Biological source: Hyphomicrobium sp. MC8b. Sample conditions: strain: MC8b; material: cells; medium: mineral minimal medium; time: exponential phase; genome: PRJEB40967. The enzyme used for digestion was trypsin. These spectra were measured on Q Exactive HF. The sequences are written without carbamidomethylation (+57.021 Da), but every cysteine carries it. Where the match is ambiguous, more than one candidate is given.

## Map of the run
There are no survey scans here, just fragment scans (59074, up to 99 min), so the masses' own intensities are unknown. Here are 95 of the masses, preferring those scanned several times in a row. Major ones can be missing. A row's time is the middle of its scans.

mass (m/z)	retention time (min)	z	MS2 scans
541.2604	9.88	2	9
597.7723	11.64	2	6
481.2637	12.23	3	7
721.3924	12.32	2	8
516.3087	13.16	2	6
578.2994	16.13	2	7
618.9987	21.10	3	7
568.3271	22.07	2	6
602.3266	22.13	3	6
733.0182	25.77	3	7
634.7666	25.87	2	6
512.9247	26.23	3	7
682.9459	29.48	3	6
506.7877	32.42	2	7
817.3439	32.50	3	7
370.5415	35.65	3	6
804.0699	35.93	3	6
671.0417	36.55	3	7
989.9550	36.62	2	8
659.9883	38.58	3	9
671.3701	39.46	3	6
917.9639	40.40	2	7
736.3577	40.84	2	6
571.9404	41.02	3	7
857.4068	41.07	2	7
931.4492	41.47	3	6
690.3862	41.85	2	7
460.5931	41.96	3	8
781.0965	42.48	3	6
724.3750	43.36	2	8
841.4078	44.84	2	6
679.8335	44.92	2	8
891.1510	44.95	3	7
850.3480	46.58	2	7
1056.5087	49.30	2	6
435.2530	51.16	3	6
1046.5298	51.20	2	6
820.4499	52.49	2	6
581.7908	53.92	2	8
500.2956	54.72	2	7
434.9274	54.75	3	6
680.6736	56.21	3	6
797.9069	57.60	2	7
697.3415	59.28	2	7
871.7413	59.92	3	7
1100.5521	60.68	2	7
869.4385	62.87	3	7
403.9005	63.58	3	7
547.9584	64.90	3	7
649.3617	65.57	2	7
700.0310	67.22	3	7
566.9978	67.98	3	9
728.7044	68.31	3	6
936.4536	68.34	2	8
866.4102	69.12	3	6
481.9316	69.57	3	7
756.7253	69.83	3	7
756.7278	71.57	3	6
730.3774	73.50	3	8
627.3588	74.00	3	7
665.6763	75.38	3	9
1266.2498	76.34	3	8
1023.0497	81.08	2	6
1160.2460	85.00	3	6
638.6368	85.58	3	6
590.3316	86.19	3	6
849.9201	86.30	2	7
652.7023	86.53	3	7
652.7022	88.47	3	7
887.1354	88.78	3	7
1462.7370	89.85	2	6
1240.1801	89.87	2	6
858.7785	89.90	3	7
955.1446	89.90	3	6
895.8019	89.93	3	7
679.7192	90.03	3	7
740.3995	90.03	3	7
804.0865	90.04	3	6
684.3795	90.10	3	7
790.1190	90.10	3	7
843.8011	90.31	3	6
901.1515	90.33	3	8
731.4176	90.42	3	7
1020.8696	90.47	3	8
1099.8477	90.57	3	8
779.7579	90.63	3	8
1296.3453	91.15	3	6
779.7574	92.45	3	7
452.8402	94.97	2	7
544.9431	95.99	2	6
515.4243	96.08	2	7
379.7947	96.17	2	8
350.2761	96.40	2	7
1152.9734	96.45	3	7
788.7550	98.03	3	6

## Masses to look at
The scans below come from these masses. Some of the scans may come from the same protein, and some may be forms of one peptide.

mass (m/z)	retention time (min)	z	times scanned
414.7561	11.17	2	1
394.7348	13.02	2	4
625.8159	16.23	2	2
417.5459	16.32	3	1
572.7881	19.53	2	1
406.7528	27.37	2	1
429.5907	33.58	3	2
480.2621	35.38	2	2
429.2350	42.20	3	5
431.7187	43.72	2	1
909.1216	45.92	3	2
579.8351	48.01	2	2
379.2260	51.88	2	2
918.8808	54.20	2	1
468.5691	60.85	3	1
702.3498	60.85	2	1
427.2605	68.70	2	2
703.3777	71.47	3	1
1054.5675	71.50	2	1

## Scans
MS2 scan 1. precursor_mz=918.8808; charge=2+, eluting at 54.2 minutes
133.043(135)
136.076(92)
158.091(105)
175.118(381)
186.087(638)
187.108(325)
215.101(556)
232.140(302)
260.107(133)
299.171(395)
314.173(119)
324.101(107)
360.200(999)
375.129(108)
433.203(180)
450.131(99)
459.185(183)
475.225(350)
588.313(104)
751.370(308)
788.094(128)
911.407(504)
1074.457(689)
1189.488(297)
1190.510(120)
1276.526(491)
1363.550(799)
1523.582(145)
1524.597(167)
Identified fragments: none made
Possible identities: no peptide assigned

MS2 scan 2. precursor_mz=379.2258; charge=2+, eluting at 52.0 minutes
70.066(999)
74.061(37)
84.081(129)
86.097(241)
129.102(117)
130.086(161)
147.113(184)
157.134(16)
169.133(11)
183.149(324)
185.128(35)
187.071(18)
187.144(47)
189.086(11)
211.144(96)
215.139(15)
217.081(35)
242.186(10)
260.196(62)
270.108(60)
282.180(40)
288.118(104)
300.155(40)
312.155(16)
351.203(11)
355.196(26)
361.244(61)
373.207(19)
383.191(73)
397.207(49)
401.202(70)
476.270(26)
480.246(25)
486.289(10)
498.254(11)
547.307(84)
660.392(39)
Identified fragments:
147.113: y1
260.196: y2
361.244: y3
547.307: y5
660.392: y6
211.144: b2
397.207: b4
498.254: b5
129.102: y1-H2O
130.086: y1-NH3
242.186: y2-H2O
480.246: b5-H2O
183.149: a2
187.071: internal GE
187.144: internal TL-CO
215.139: internal TL
270.108: internal GET-H2O
288.118: internal GET
300.155: internal IGE
401.202: internal IGET
70.066: imm P
74.061: imm T
84.081: imm K-NH3
86.097: imm L/I
Possible identities: {"PIGETLK": "80%", "another sequence or form": "20%"}

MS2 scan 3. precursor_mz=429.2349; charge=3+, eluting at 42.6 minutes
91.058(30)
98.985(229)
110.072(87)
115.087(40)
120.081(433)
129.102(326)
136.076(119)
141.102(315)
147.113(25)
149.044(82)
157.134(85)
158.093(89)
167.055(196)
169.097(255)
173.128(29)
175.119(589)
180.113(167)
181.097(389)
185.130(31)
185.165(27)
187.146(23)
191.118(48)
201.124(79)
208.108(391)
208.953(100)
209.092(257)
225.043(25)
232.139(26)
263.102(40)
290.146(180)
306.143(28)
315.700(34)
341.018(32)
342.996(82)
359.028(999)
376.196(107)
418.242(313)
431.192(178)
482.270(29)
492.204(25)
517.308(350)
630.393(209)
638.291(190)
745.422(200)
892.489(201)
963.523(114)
Identified fragments: none made
Possible identities: unidentified

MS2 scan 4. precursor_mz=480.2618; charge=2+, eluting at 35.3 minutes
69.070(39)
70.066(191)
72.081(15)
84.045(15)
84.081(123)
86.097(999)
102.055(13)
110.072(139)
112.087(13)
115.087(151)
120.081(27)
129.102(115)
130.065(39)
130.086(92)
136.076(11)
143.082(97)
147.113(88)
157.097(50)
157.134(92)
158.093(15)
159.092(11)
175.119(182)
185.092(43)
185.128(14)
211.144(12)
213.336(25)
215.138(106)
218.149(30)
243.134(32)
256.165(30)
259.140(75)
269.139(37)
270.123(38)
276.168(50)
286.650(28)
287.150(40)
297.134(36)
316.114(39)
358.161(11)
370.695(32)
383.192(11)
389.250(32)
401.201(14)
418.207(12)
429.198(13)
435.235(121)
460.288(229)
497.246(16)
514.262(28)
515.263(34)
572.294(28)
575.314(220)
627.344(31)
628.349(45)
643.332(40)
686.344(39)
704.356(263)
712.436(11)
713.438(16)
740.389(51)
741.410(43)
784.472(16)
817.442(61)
Identified fragments:
175.119: y1
575.314: y5
704.356: y6
817.442: y7
143.082: b2
256.165: b3
158.093: y1-NH3
686.344: y6-H2O
115.087: a2
157.134: internal AL-CO
185.128: internal AL
215.138: internal LE-CO
243.134: internal LE
401.201: internal LSEA
84.045: imm E-H2O
86.097: imm L/I
102.055: imm E
112.087: imm R-NH3
Possible identities: {"AALELSEAR": "55%", "another sequence or form": "45%"}

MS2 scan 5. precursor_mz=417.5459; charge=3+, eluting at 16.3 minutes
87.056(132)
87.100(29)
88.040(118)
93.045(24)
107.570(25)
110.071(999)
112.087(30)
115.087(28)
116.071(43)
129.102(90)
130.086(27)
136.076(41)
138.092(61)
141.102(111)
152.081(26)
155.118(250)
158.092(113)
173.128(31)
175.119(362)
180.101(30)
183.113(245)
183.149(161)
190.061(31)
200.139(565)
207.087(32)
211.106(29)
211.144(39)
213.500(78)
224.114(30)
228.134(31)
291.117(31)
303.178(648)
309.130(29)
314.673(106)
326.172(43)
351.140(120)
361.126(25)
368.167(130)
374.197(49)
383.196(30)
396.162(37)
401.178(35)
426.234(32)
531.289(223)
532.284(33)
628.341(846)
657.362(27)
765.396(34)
Identified fragments:
175.119: y1
303.178: y3
531.289: y5
628.341: y6
314.673: y6++
765.396: y7
228.134: b2
158.092: y1-NH3
401.178: y4-NH3
374.197: y7-H2O++
211.106: b2-NH3
87.056: a1
200.139: a2
183.149: internal PL-CO
211.144: internal PL
309.130: internal GNH
326.172: internal PLD
383.196: internal PLDG
396.162: internal SGNH
88.040: imm D
110.071: imm H
112.087: imm R-NH3
Possible identities: {"NLSGNHPLDGAR": "99%"}

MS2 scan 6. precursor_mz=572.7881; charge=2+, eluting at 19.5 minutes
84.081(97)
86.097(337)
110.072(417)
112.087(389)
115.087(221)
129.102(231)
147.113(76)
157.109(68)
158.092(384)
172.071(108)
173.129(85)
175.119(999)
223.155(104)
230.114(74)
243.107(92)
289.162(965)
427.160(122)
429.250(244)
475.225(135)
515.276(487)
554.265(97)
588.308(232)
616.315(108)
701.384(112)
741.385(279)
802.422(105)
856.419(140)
Identified fragments:
175.119: y1
289.162: y3
475.225: y5
588.308: y6
429.250: y8++
515.276: y10++
741.385: b7
856.419: b8
157.109: y1-H2O
158.092: y1-NH3
427.160: b4-NH3
86.097: imm L/I
112.087: imm R-NH3
Possible identities: {"DGDRLLADGGR": "98%"}

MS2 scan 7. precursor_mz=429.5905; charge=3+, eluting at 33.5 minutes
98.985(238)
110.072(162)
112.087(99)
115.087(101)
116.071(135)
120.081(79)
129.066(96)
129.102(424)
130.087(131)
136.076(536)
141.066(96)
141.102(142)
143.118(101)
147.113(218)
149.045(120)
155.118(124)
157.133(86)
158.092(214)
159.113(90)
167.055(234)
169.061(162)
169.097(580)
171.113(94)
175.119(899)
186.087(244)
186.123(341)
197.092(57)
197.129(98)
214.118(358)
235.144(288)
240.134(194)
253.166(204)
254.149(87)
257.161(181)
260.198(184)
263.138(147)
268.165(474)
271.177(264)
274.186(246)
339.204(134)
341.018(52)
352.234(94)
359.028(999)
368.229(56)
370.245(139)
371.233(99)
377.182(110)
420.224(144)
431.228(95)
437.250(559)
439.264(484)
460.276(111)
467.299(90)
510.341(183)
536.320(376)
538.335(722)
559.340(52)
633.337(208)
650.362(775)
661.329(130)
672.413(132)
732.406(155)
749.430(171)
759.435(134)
Identified fragments:
175.119: y1
274.186: y2
437.250: y3
536.320: y4
650.362: y5
749.430: y6
460.276: y8++
271.177: b3
368.229: b4
439.264: b5
538.335: b6
158.092: y1-NH3
257.161: y2-NH3
420.224: y3-NH3
633.337: y5-NH3
732.406: y6-NH3
253.166: b3-H2O
254.149: b3-NH3
510.341: a6
141.102: internal AP-CO
143.118: internal AV-CO
169.097: internal AP
171.113: internal AV
186.123: internal VN-CO
214.118: internal VN
235.144: internal VY-CO
240.134: internal AAP
263.138: internal VY
268.165: internal PAV
339.204: internal APAV
377.182: internal NVY
112.087: imm R-NH3
136.076: imm Y
Possible identities: {"KAAPAVVNVYVR": "99%"}

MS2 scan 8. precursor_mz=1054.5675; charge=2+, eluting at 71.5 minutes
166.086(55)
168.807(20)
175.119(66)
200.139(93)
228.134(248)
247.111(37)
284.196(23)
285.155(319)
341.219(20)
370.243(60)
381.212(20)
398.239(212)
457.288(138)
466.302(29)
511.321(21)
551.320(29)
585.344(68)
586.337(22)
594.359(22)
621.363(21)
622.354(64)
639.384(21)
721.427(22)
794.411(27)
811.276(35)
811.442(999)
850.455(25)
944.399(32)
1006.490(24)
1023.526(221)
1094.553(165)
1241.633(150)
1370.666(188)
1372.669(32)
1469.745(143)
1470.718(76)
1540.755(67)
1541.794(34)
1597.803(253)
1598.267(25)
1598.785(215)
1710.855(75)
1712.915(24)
Identified fragments:
175.119: y1
457.288: y4
585.344: y5
1094.553: y10
1241.633: y11
1370.666: y12
1469.745: y13
1540.755: y14
1597.803: y15
1710.855: y16
228.134: b2
285.155: b3
398.239: b4
511.321: b5
639.384: b7
381.212: b4-NH3
551.320: b6-NH3
621.363: b7-H2O
622.354: b7-NH3
721.427: b8-NH3
850.455: b9-NH3
200.139: a2
370.243: a4
284.196: internal IGL
341.219: internal GLIG
Possible identities: {"NIGLIGAVEFEPDPAQPGKR": "90%"}

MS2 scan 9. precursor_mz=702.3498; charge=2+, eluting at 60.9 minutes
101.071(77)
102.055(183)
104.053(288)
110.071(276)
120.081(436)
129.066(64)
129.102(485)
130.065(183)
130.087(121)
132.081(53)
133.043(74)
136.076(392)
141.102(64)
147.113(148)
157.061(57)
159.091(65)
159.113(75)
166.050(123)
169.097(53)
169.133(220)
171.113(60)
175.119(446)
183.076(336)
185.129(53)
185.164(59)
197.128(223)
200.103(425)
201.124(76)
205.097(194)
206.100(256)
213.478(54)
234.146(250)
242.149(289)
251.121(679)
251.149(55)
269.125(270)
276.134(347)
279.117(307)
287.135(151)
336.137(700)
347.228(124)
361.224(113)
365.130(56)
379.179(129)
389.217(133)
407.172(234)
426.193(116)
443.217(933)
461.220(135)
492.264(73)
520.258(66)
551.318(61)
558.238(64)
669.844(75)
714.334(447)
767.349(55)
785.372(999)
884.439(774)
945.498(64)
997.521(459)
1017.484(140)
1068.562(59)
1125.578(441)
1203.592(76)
Identified fragments:
175.119: y1
443.217: y3
714.334: y6
785.372: y7
884.439: y8
997.521: y9
1068.562: y10
1125.578: y11
279.117: b2
336.137: b3
407.172: b4
520.258: b5
426.193: y3-NH3
251.121: a2
379.179: a4
492.264: a5
101.071: internal GA-CO
129.066: internal GA
171.113: internal VA
185.129: internal AL
205.097: internal FG
242.149: internal GAL
276.134: internal FGA
389.217: internal FGAL
104.053: imm M
110.071: imm H
120.081: imm F
Possible identities: {"MFGALVAGVDHMR": "99%"}

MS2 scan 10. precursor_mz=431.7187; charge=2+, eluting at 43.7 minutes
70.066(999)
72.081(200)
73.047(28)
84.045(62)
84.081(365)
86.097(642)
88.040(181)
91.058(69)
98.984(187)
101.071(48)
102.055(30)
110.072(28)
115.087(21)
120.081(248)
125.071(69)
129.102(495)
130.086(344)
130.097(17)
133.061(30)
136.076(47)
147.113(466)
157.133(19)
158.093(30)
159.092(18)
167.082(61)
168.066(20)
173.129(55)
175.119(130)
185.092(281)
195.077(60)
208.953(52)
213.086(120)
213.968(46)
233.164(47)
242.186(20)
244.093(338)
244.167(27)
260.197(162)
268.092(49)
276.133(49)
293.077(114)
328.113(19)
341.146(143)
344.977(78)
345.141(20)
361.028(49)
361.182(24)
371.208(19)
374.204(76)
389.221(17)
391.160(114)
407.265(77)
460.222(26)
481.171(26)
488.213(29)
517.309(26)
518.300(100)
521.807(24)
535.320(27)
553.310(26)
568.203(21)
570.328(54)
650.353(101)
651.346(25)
Identified fragments:
147.113: y1
260.197: y2
407.265: y3
535.320: y4
650.353: y5
374.204: y6++
213.086: b2
328.113: b3
129.102: y1-H2O
130.086: y1-NH3
242.186: y2-H2O
517.309: y4-H2O
518.300: y4-NH3
195.077: b2-H2O
88.040: a1
185.092: a2
244.093: internal DQ
276.133: internal QF
341.146: internal PDQ
391.160: internal DQF
488.213: internal PDQF
70.066: imm P
84.045: imm Q-NH3
84.081: imm K-NH3
86.097: imm L/I
101.071: imm Q
120.081: imm F
Possible identities: {"DPDQFLK": "99%"}

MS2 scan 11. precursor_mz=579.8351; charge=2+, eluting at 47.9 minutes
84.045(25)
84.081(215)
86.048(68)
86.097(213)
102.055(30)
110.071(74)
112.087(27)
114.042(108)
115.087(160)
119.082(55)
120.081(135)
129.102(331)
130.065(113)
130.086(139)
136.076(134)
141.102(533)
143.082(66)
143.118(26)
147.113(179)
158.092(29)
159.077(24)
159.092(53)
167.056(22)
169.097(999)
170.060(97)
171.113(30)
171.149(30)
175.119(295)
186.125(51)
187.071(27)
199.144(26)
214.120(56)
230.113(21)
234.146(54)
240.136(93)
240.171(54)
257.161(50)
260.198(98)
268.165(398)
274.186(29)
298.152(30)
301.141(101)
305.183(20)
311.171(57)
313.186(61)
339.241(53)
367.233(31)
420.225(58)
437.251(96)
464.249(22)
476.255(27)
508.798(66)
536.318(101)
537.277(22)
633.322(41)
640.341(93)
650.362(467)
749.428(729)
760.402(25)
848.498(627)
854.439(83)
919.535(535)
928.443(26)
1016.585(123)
Against scan 7, this peptide measures about 128.09 Da lighter. The peaks in common include scan 7's y1, y2, y3, y4, y5 and y6. Moved by the same mass: scan 7's b3 to 143.082 (b2 here), b4 to 240.136 (b3 here), b5 to 311.171 (b4 here).
Identified fragments:
175.119: y1
274.186: y2
437.251: y3
536.318: y4
650.362: y5
749.428: y6
848.498: y7
919.535: y8
1016.585: y9
508.798: y9++
143.082: b2
240.136: b3
311.171: b4
158.092: y1-NH3
257.161: y2-NH3
420.225: y3-NH3
115.087: a2
141.102: internal AP-CO
143.118: internal AV-CO
169.097: internal AP
171.113: internal AV
171.149: internal VV-CO
186.125: internal VN-CO
199.144: internal VV
214.120: internal VN
268.165: internal PAV
313.186: internal VVN
367.233: internal PAVV
112.087: imm R-NH3
136.076: imm Y
Possible identities: {"AAPAVVNVYVR": "99%"}

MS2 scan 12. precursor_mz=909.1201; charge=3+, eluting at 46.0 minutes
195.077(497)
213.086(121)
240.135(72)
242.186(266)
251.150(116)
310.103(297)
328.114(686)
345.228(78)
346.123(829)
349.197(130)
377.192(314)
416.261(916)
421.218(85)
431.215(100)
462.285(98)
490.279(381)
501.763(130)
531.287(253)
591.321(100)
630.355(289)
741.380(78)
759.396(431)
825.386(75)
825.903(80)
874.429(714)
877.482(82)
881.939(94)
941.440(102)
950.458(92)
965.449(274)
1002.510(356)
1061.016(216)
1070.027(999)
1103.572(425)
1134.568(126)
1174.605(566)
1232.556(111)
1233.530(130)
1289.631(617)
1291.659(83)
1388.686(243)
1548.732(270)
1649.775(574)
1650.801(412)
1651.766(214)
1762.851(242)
Identified fragments:
345.228: y3
416.261: y4
531.287: y5
630.355: y6
759.396: y7
1103.572: y10
1174.605: y11
1289.631: y12
1388.686: y13
1548.732: y14
1649.775: y15
825.386: y15++
1762.851: y16
881.939: y16++
950.458: y17++
1070.027: y20++
346.123: b3
741.380: y7-H2O
1061.016: y20-H2O++
213.086: b2-H2O
328.114: b3-H2O
240.135: internal PAA
242.186: internal LK
251.150: internal HL
377.192: internal PAAH
490.279: internal PAAHL
591.321: internal PAAHLT
Possible identities: {"ETDLKPAAHLTCVDASKEEVDAVAR": "99%"}

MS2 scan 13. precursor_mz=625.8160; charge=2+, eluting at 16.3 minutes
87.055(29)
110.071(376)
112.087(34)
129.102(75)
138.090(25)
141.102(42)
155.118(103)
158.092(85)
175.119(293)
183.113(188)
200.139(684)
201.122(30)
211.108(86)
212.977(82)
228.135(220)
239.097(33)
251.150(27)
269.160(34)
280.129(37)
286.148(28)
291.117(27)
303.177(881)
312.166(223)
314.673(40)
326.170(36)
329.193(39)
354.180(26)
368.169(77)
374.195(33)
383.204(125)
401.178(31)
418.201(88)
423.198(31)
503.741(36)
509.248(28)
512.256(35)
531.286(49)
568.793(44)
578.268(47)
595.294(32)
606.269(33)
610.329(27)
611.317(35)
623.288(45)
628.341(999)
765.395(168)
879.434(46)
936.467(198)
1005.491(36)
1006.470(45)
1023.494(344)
Same neutral mass as scan 5, in a different charge state and at about the same time. The peaks in common include that scan's b2, y1, y3, y5, y6, y6++ and y7.
Identified fragments:
175.119: y1
303.177: y3
418.201: y4
531.286: y5
628.341: y6
314.673: y6++
765.395: y7
383.204: y7++
879.434: y8
936.467: y9
1023.494: y10
512.256: y10++
568.793: y11++
228.135: b2
623.288: b6
158.092: y1-NH3
286.148: y3-NH3
401.178: y4-NH3
610.329: y6-H2O
611.317: y6-NH3
374.195: y7-H2O++
1006.470: y10-NH3
503.741: y10-NH3++
211.108: b2-NH3
354.180: b4-H2O
606.269: b6-NH3
87.055: a1
200.139: a2
595.294: a6
183.113: internal LS-H2O
201.122: internal LS
326.170: internal PLD
110.071: imm H
112.087: imm R-NH3
Possible identities: {"NLSGNHPLDGAR": "99%"}

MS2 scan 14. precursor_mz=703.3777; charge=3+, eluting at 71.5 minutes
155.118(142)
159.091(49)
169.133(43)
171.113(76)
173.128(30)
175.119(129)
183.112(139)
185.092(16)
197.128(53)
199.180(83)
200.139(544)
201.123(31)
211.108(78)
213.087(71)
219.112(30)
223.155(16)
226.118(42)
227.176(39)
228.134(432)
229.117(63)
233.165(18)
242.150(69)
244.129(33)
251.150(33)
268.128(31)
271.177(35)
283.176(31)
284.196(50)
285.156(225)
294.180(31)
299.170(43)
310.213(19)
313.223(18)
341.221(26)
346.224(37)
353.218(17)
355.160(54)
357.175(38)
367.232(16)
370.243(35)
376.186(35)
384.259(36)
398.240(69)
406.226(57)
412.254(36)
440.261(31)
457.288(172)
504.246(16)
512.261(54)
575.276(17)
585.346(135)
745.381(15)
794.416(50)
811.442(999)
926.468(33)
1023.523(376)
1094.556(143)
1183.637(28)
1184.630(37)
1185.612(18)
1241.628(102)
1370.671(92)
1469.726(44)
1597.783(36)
Same neutral mass as scan 8, in a different charge state and at about the same time. The peaks in common include that scan's y1, y4, y5, y10, y11, y12, y13 and y15.
Identified fragments:
175.119: y1
457.288: y4
585.346: y5
1094.556: y10
1241.628: y11
1370.671: y12
1469.726: y13
1597.783: y15
228.134: b2
285.156: b3
398.240: b4
440.261: y4-NH3
211.108: b2-NH3
268.128: b3-NH3
200.139: a2
370.243: a4
171.113: internal IG
185.092: internal PD-CO
199.180: internal LI-CO
201.123: internal VE-CO
213.087: internal PD
226.118: internal QP
227.176: internal LI
229.117: internal VE
242.150: internal IGA
283.176: internal PGK
284.196: internal IGL
341.221: internal GLIG
357.175: internal GAVE
376.186: internal VEF
Possible identities: {"NIGLIGAVEFEPDPAQPGKR": "99%"}

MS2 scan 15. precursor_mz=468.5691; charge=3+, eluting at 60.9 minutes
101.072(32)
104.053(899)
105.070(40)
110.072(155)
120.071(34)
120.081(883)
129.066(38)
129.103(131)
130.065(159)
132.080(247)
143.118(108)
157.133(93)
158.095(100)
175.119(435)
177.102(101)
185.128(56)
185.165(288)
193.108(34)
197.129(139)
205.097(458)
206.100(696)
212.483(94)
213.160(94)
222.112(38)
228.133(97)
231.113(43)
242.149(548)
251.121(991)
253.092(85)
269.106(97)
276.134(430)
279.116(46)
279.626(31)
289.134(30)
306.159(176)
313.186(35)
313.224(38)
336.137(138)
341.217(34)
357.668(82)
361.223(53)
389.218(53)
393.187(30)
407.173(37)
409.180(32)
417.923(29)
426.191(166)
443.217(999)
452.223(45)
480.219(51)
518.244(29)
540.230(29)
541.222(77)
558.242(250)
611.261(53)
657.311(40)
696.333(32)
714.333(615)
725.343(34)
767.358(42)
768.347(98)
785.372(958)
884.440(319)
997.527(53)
Same neutral mass as scan 9, in a different charge state and at about the same time. Recurring here: scan 9's b3, b4, y1, y3, y6, y7, y8 and y9.
Identified fragments:
175.119: y1
306.159: y2
443.217: y3
222.112: y3++
558.242: y4
279.626: y4++
657.311: y5
714.333: y6
357.668: y6++
785.372: y7
393.187: y7++
884.440: y8
997.527: y9
279.116: b2
336.137: b3
407.173: b4
289.134: y2-NH3
426.191: y3-NH3
540.230: y4-H2O
541.222: y4-NH3
767.358: y7-H2O
768.347: y7-NH3
251.121: a2
101.072: internal GA-CO
129.066: internal GA
157.133: internal AL-CO
177.102: internal FG-CO
185.128: internal AL
185.165: internal LV-CO
205.097: internal FG
213.160: internal LV
228.133: internal VAG
242.149: internal GAL
253.092: internal DH
269.106: internal HM
276.134: internal FGA
341.217: internal GALV
389.218: internal FGAL
409.180: internal GVDH
104.053: imm M
110.072: imm H
120.081: imm F
Possible identities: {"MFGALVAGVDHMR": "99%"}

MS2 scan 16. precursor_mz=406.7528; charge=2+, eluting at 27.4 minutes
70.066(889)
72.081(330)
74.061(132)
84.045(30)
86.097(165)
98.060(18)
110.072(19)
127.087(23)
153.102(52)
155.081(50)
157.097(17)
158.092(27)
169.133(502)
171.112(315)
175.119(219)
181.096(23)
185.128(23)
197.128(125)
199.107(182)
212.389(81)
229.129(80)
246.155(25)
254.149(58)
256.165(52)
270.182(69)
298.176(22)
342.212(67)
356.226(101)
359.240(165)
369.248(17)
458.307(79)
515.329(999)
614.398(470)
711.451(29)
Identified fragments: none made
Possible identities: no peptide assigned

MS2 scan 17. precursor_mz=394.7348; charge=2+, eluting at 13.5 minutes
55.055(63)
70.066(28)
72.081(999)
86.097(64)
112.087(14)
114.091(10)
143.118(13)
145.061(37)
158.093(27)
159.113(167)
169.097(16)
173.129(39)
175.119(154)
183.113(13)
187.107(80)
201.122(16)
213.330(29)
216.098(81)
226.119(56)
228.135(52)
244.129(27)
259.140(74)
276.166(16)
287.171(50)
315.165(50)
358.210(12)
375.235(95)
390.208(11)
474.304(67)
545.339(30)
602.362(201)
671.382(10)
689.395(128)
Identified fragments:
175.119: y1
276.166: y2
375.235: y3
474.304: y4
545.339: y5
602.362: y6
689.395: y7
187.107: b2
244.129: b3
315.165: b4
158.093: y1-NH3
259.140: y2-NH3
358.210: y3-NH3
671.382: y7-H2O
169.097: b2-H2O
226.119: b3-H2O
159.113: a2
287.171: a4
145.061: internal SG
173.129: internal VT-CO
183.113: internal VT-H2O
201.122: internal VT
216.098: internal SGA
228.135: internal GAV
72.081: imm V
112.087: imm R-NH3
Possible identities: {"VSGAVVTR": "99%"}

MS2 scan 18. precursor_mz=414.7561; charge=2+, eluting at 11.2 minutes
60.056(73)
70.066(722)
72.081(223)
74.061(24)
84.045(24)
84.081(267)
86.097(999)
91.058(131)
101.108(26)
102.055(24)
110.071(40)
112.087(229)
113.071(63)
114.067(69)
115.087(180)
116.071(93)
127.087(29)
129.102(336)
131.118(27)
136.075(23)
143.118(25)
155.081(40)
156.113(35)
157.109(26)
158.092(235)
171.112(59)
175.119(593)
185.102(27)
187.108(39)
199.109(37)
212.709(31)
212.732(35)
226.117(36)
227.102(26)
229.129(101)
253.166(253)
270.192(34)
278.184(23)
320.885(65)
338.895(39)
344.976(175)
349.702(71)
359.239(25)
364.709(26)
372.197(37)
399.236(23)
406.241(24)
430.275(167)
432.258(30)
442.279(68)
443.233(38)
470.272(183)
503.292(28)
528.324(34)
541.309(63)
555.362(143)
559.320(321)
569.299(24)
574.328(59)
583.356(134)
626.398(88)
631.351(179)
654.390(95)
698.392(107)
Identified fragments:
175.119: y1
359.239: y3
430.275: y4
559.320: y5
270.192: b2
399.236: b3
470.272: b4
583.356: b5
654.390: b6
157.109: y1-H2O
158.092: y1-NH3
229.129: y2-NH3
541.309: y5-H2O
253.166: b2-NH3
442.279: a4
555.362: a5
626.398: a6
406.241: parent-NH3++
84.045: imm E-H2O
86.097: imm L/I
102.055: imm E
112.087: imm R-NH3
Possible identities: {"RLEAIAR": "95%"}

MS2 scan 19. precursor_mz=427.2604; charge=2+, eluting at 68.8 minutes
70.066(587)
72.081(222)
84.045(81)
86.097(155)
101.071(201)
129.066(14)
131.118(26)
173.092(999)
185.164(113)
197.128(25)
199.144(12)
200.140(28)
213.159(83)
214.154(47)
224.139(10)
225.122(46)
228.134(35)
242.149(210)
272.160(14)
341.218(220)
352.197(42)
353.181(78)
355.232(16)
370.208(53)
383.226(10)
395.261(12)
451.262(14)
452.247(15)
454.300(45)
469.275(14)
Identified fragments:
173.092: y2
272.160: y3
213.159: b2
341.218: b3
454.300: b4
185.164: a2
197.128: internal VP
200.140: internal QV-CO
214.154: internal LQ-CO
228.134: internal QV
242.149: internal LQ
355.232: internal LQL
370.208: internal QLQ
469.275: internal QLQV
70.066: imm P
72.081: imm V
84.045: imm Q-NH3
86.097: imm L/I
101.071: imm Q
Possible identities: {"VLQLQVPG": "98%"}

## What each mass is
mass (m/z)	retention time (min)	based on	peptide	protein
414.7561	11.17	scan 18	RLEAIAR	Beta-alanine--pyruvate transaminase (A0A1I7NFI6)
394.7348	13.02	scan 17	VSGAVVTR	Do/DeqQ family serine protease (A0A1I7NCP5)
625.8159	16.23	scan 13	NLSGNHPLDGAR	Do/DeqQ family serine protease (A0A1I7NCP5)
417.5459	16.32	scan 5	NLSGNHPLDGAR	Do/DeqQ family serine protease (A0A1I7NCP5)
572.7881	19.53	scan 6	DGDRLLADGGR	-
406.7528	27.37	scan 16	unassigned	-
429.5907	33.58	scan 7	KAAPAVVNVYVR	Do/DeqQ family serine protease (A0A1I7NCP5)
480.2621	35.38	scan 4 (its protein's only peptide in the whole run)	AALELSEAR (uncertain)	DUF2130 domain-containing protein (A0A1I7N4B0), if the peptide is right (rests on one peptide)
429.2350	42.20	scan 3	unassigned	-
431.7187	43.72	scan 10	DPDQFLK	Catalase-related peroxidase (A0A1I7NLZ0)
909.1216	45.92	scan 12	ETDLKPAAHLTCVDASKEEVDAVAR	-
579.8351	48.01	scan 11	AAPAVVNVYVR	Do/DeqQ family serine protease (A0A1I7NCP5)
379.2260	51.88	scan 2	PIGETLK (uncertain)	-
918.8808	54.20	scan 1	unassigned	-
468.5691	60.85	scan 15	MFGALVAGVDHMR	Beta-alanine--pyruvate transaminase (A0A1I7NFI6)
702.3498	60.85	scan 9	MFGALVAGVDHMR	Beta-alanine--pyruvate transaminase (A0A1I7NFI6)
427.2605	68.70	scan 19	VLQLQVPG	Do/DeqQ family serine protease (A0A1I7NCP5)
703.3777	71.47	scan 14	NIGLIGAVEFEPDPAQPGKR	a variant or close relative of Beta-alanine--pyruvate transaminase (A0A1I7NFI6)
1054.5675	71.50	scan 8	NIGLIGAVEFEPDPAQPGKR	a variant or close relative of Beta-alanine--pyruvate transaminase (A0A1I7NFI6)

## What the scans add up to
- Scans 5, 7, 11, 13, 17 and 19: 5 peptides of Do/DeqQ family serine protease (SAMN04488557_1597, A0A1I7NCP5, Hyphomicrobium facile). These scans cover residues 54-65, 300-307, 382-393 and 470-477 of its 477 residues.
- Scans 8, 9, 14, 15 and 18: 3 peptides of Beta-alanine--pyruvate transaminase (SAMN04488557_1915, A0A1I7NFI6, Hyphomicrobium facile) or of its close relatives.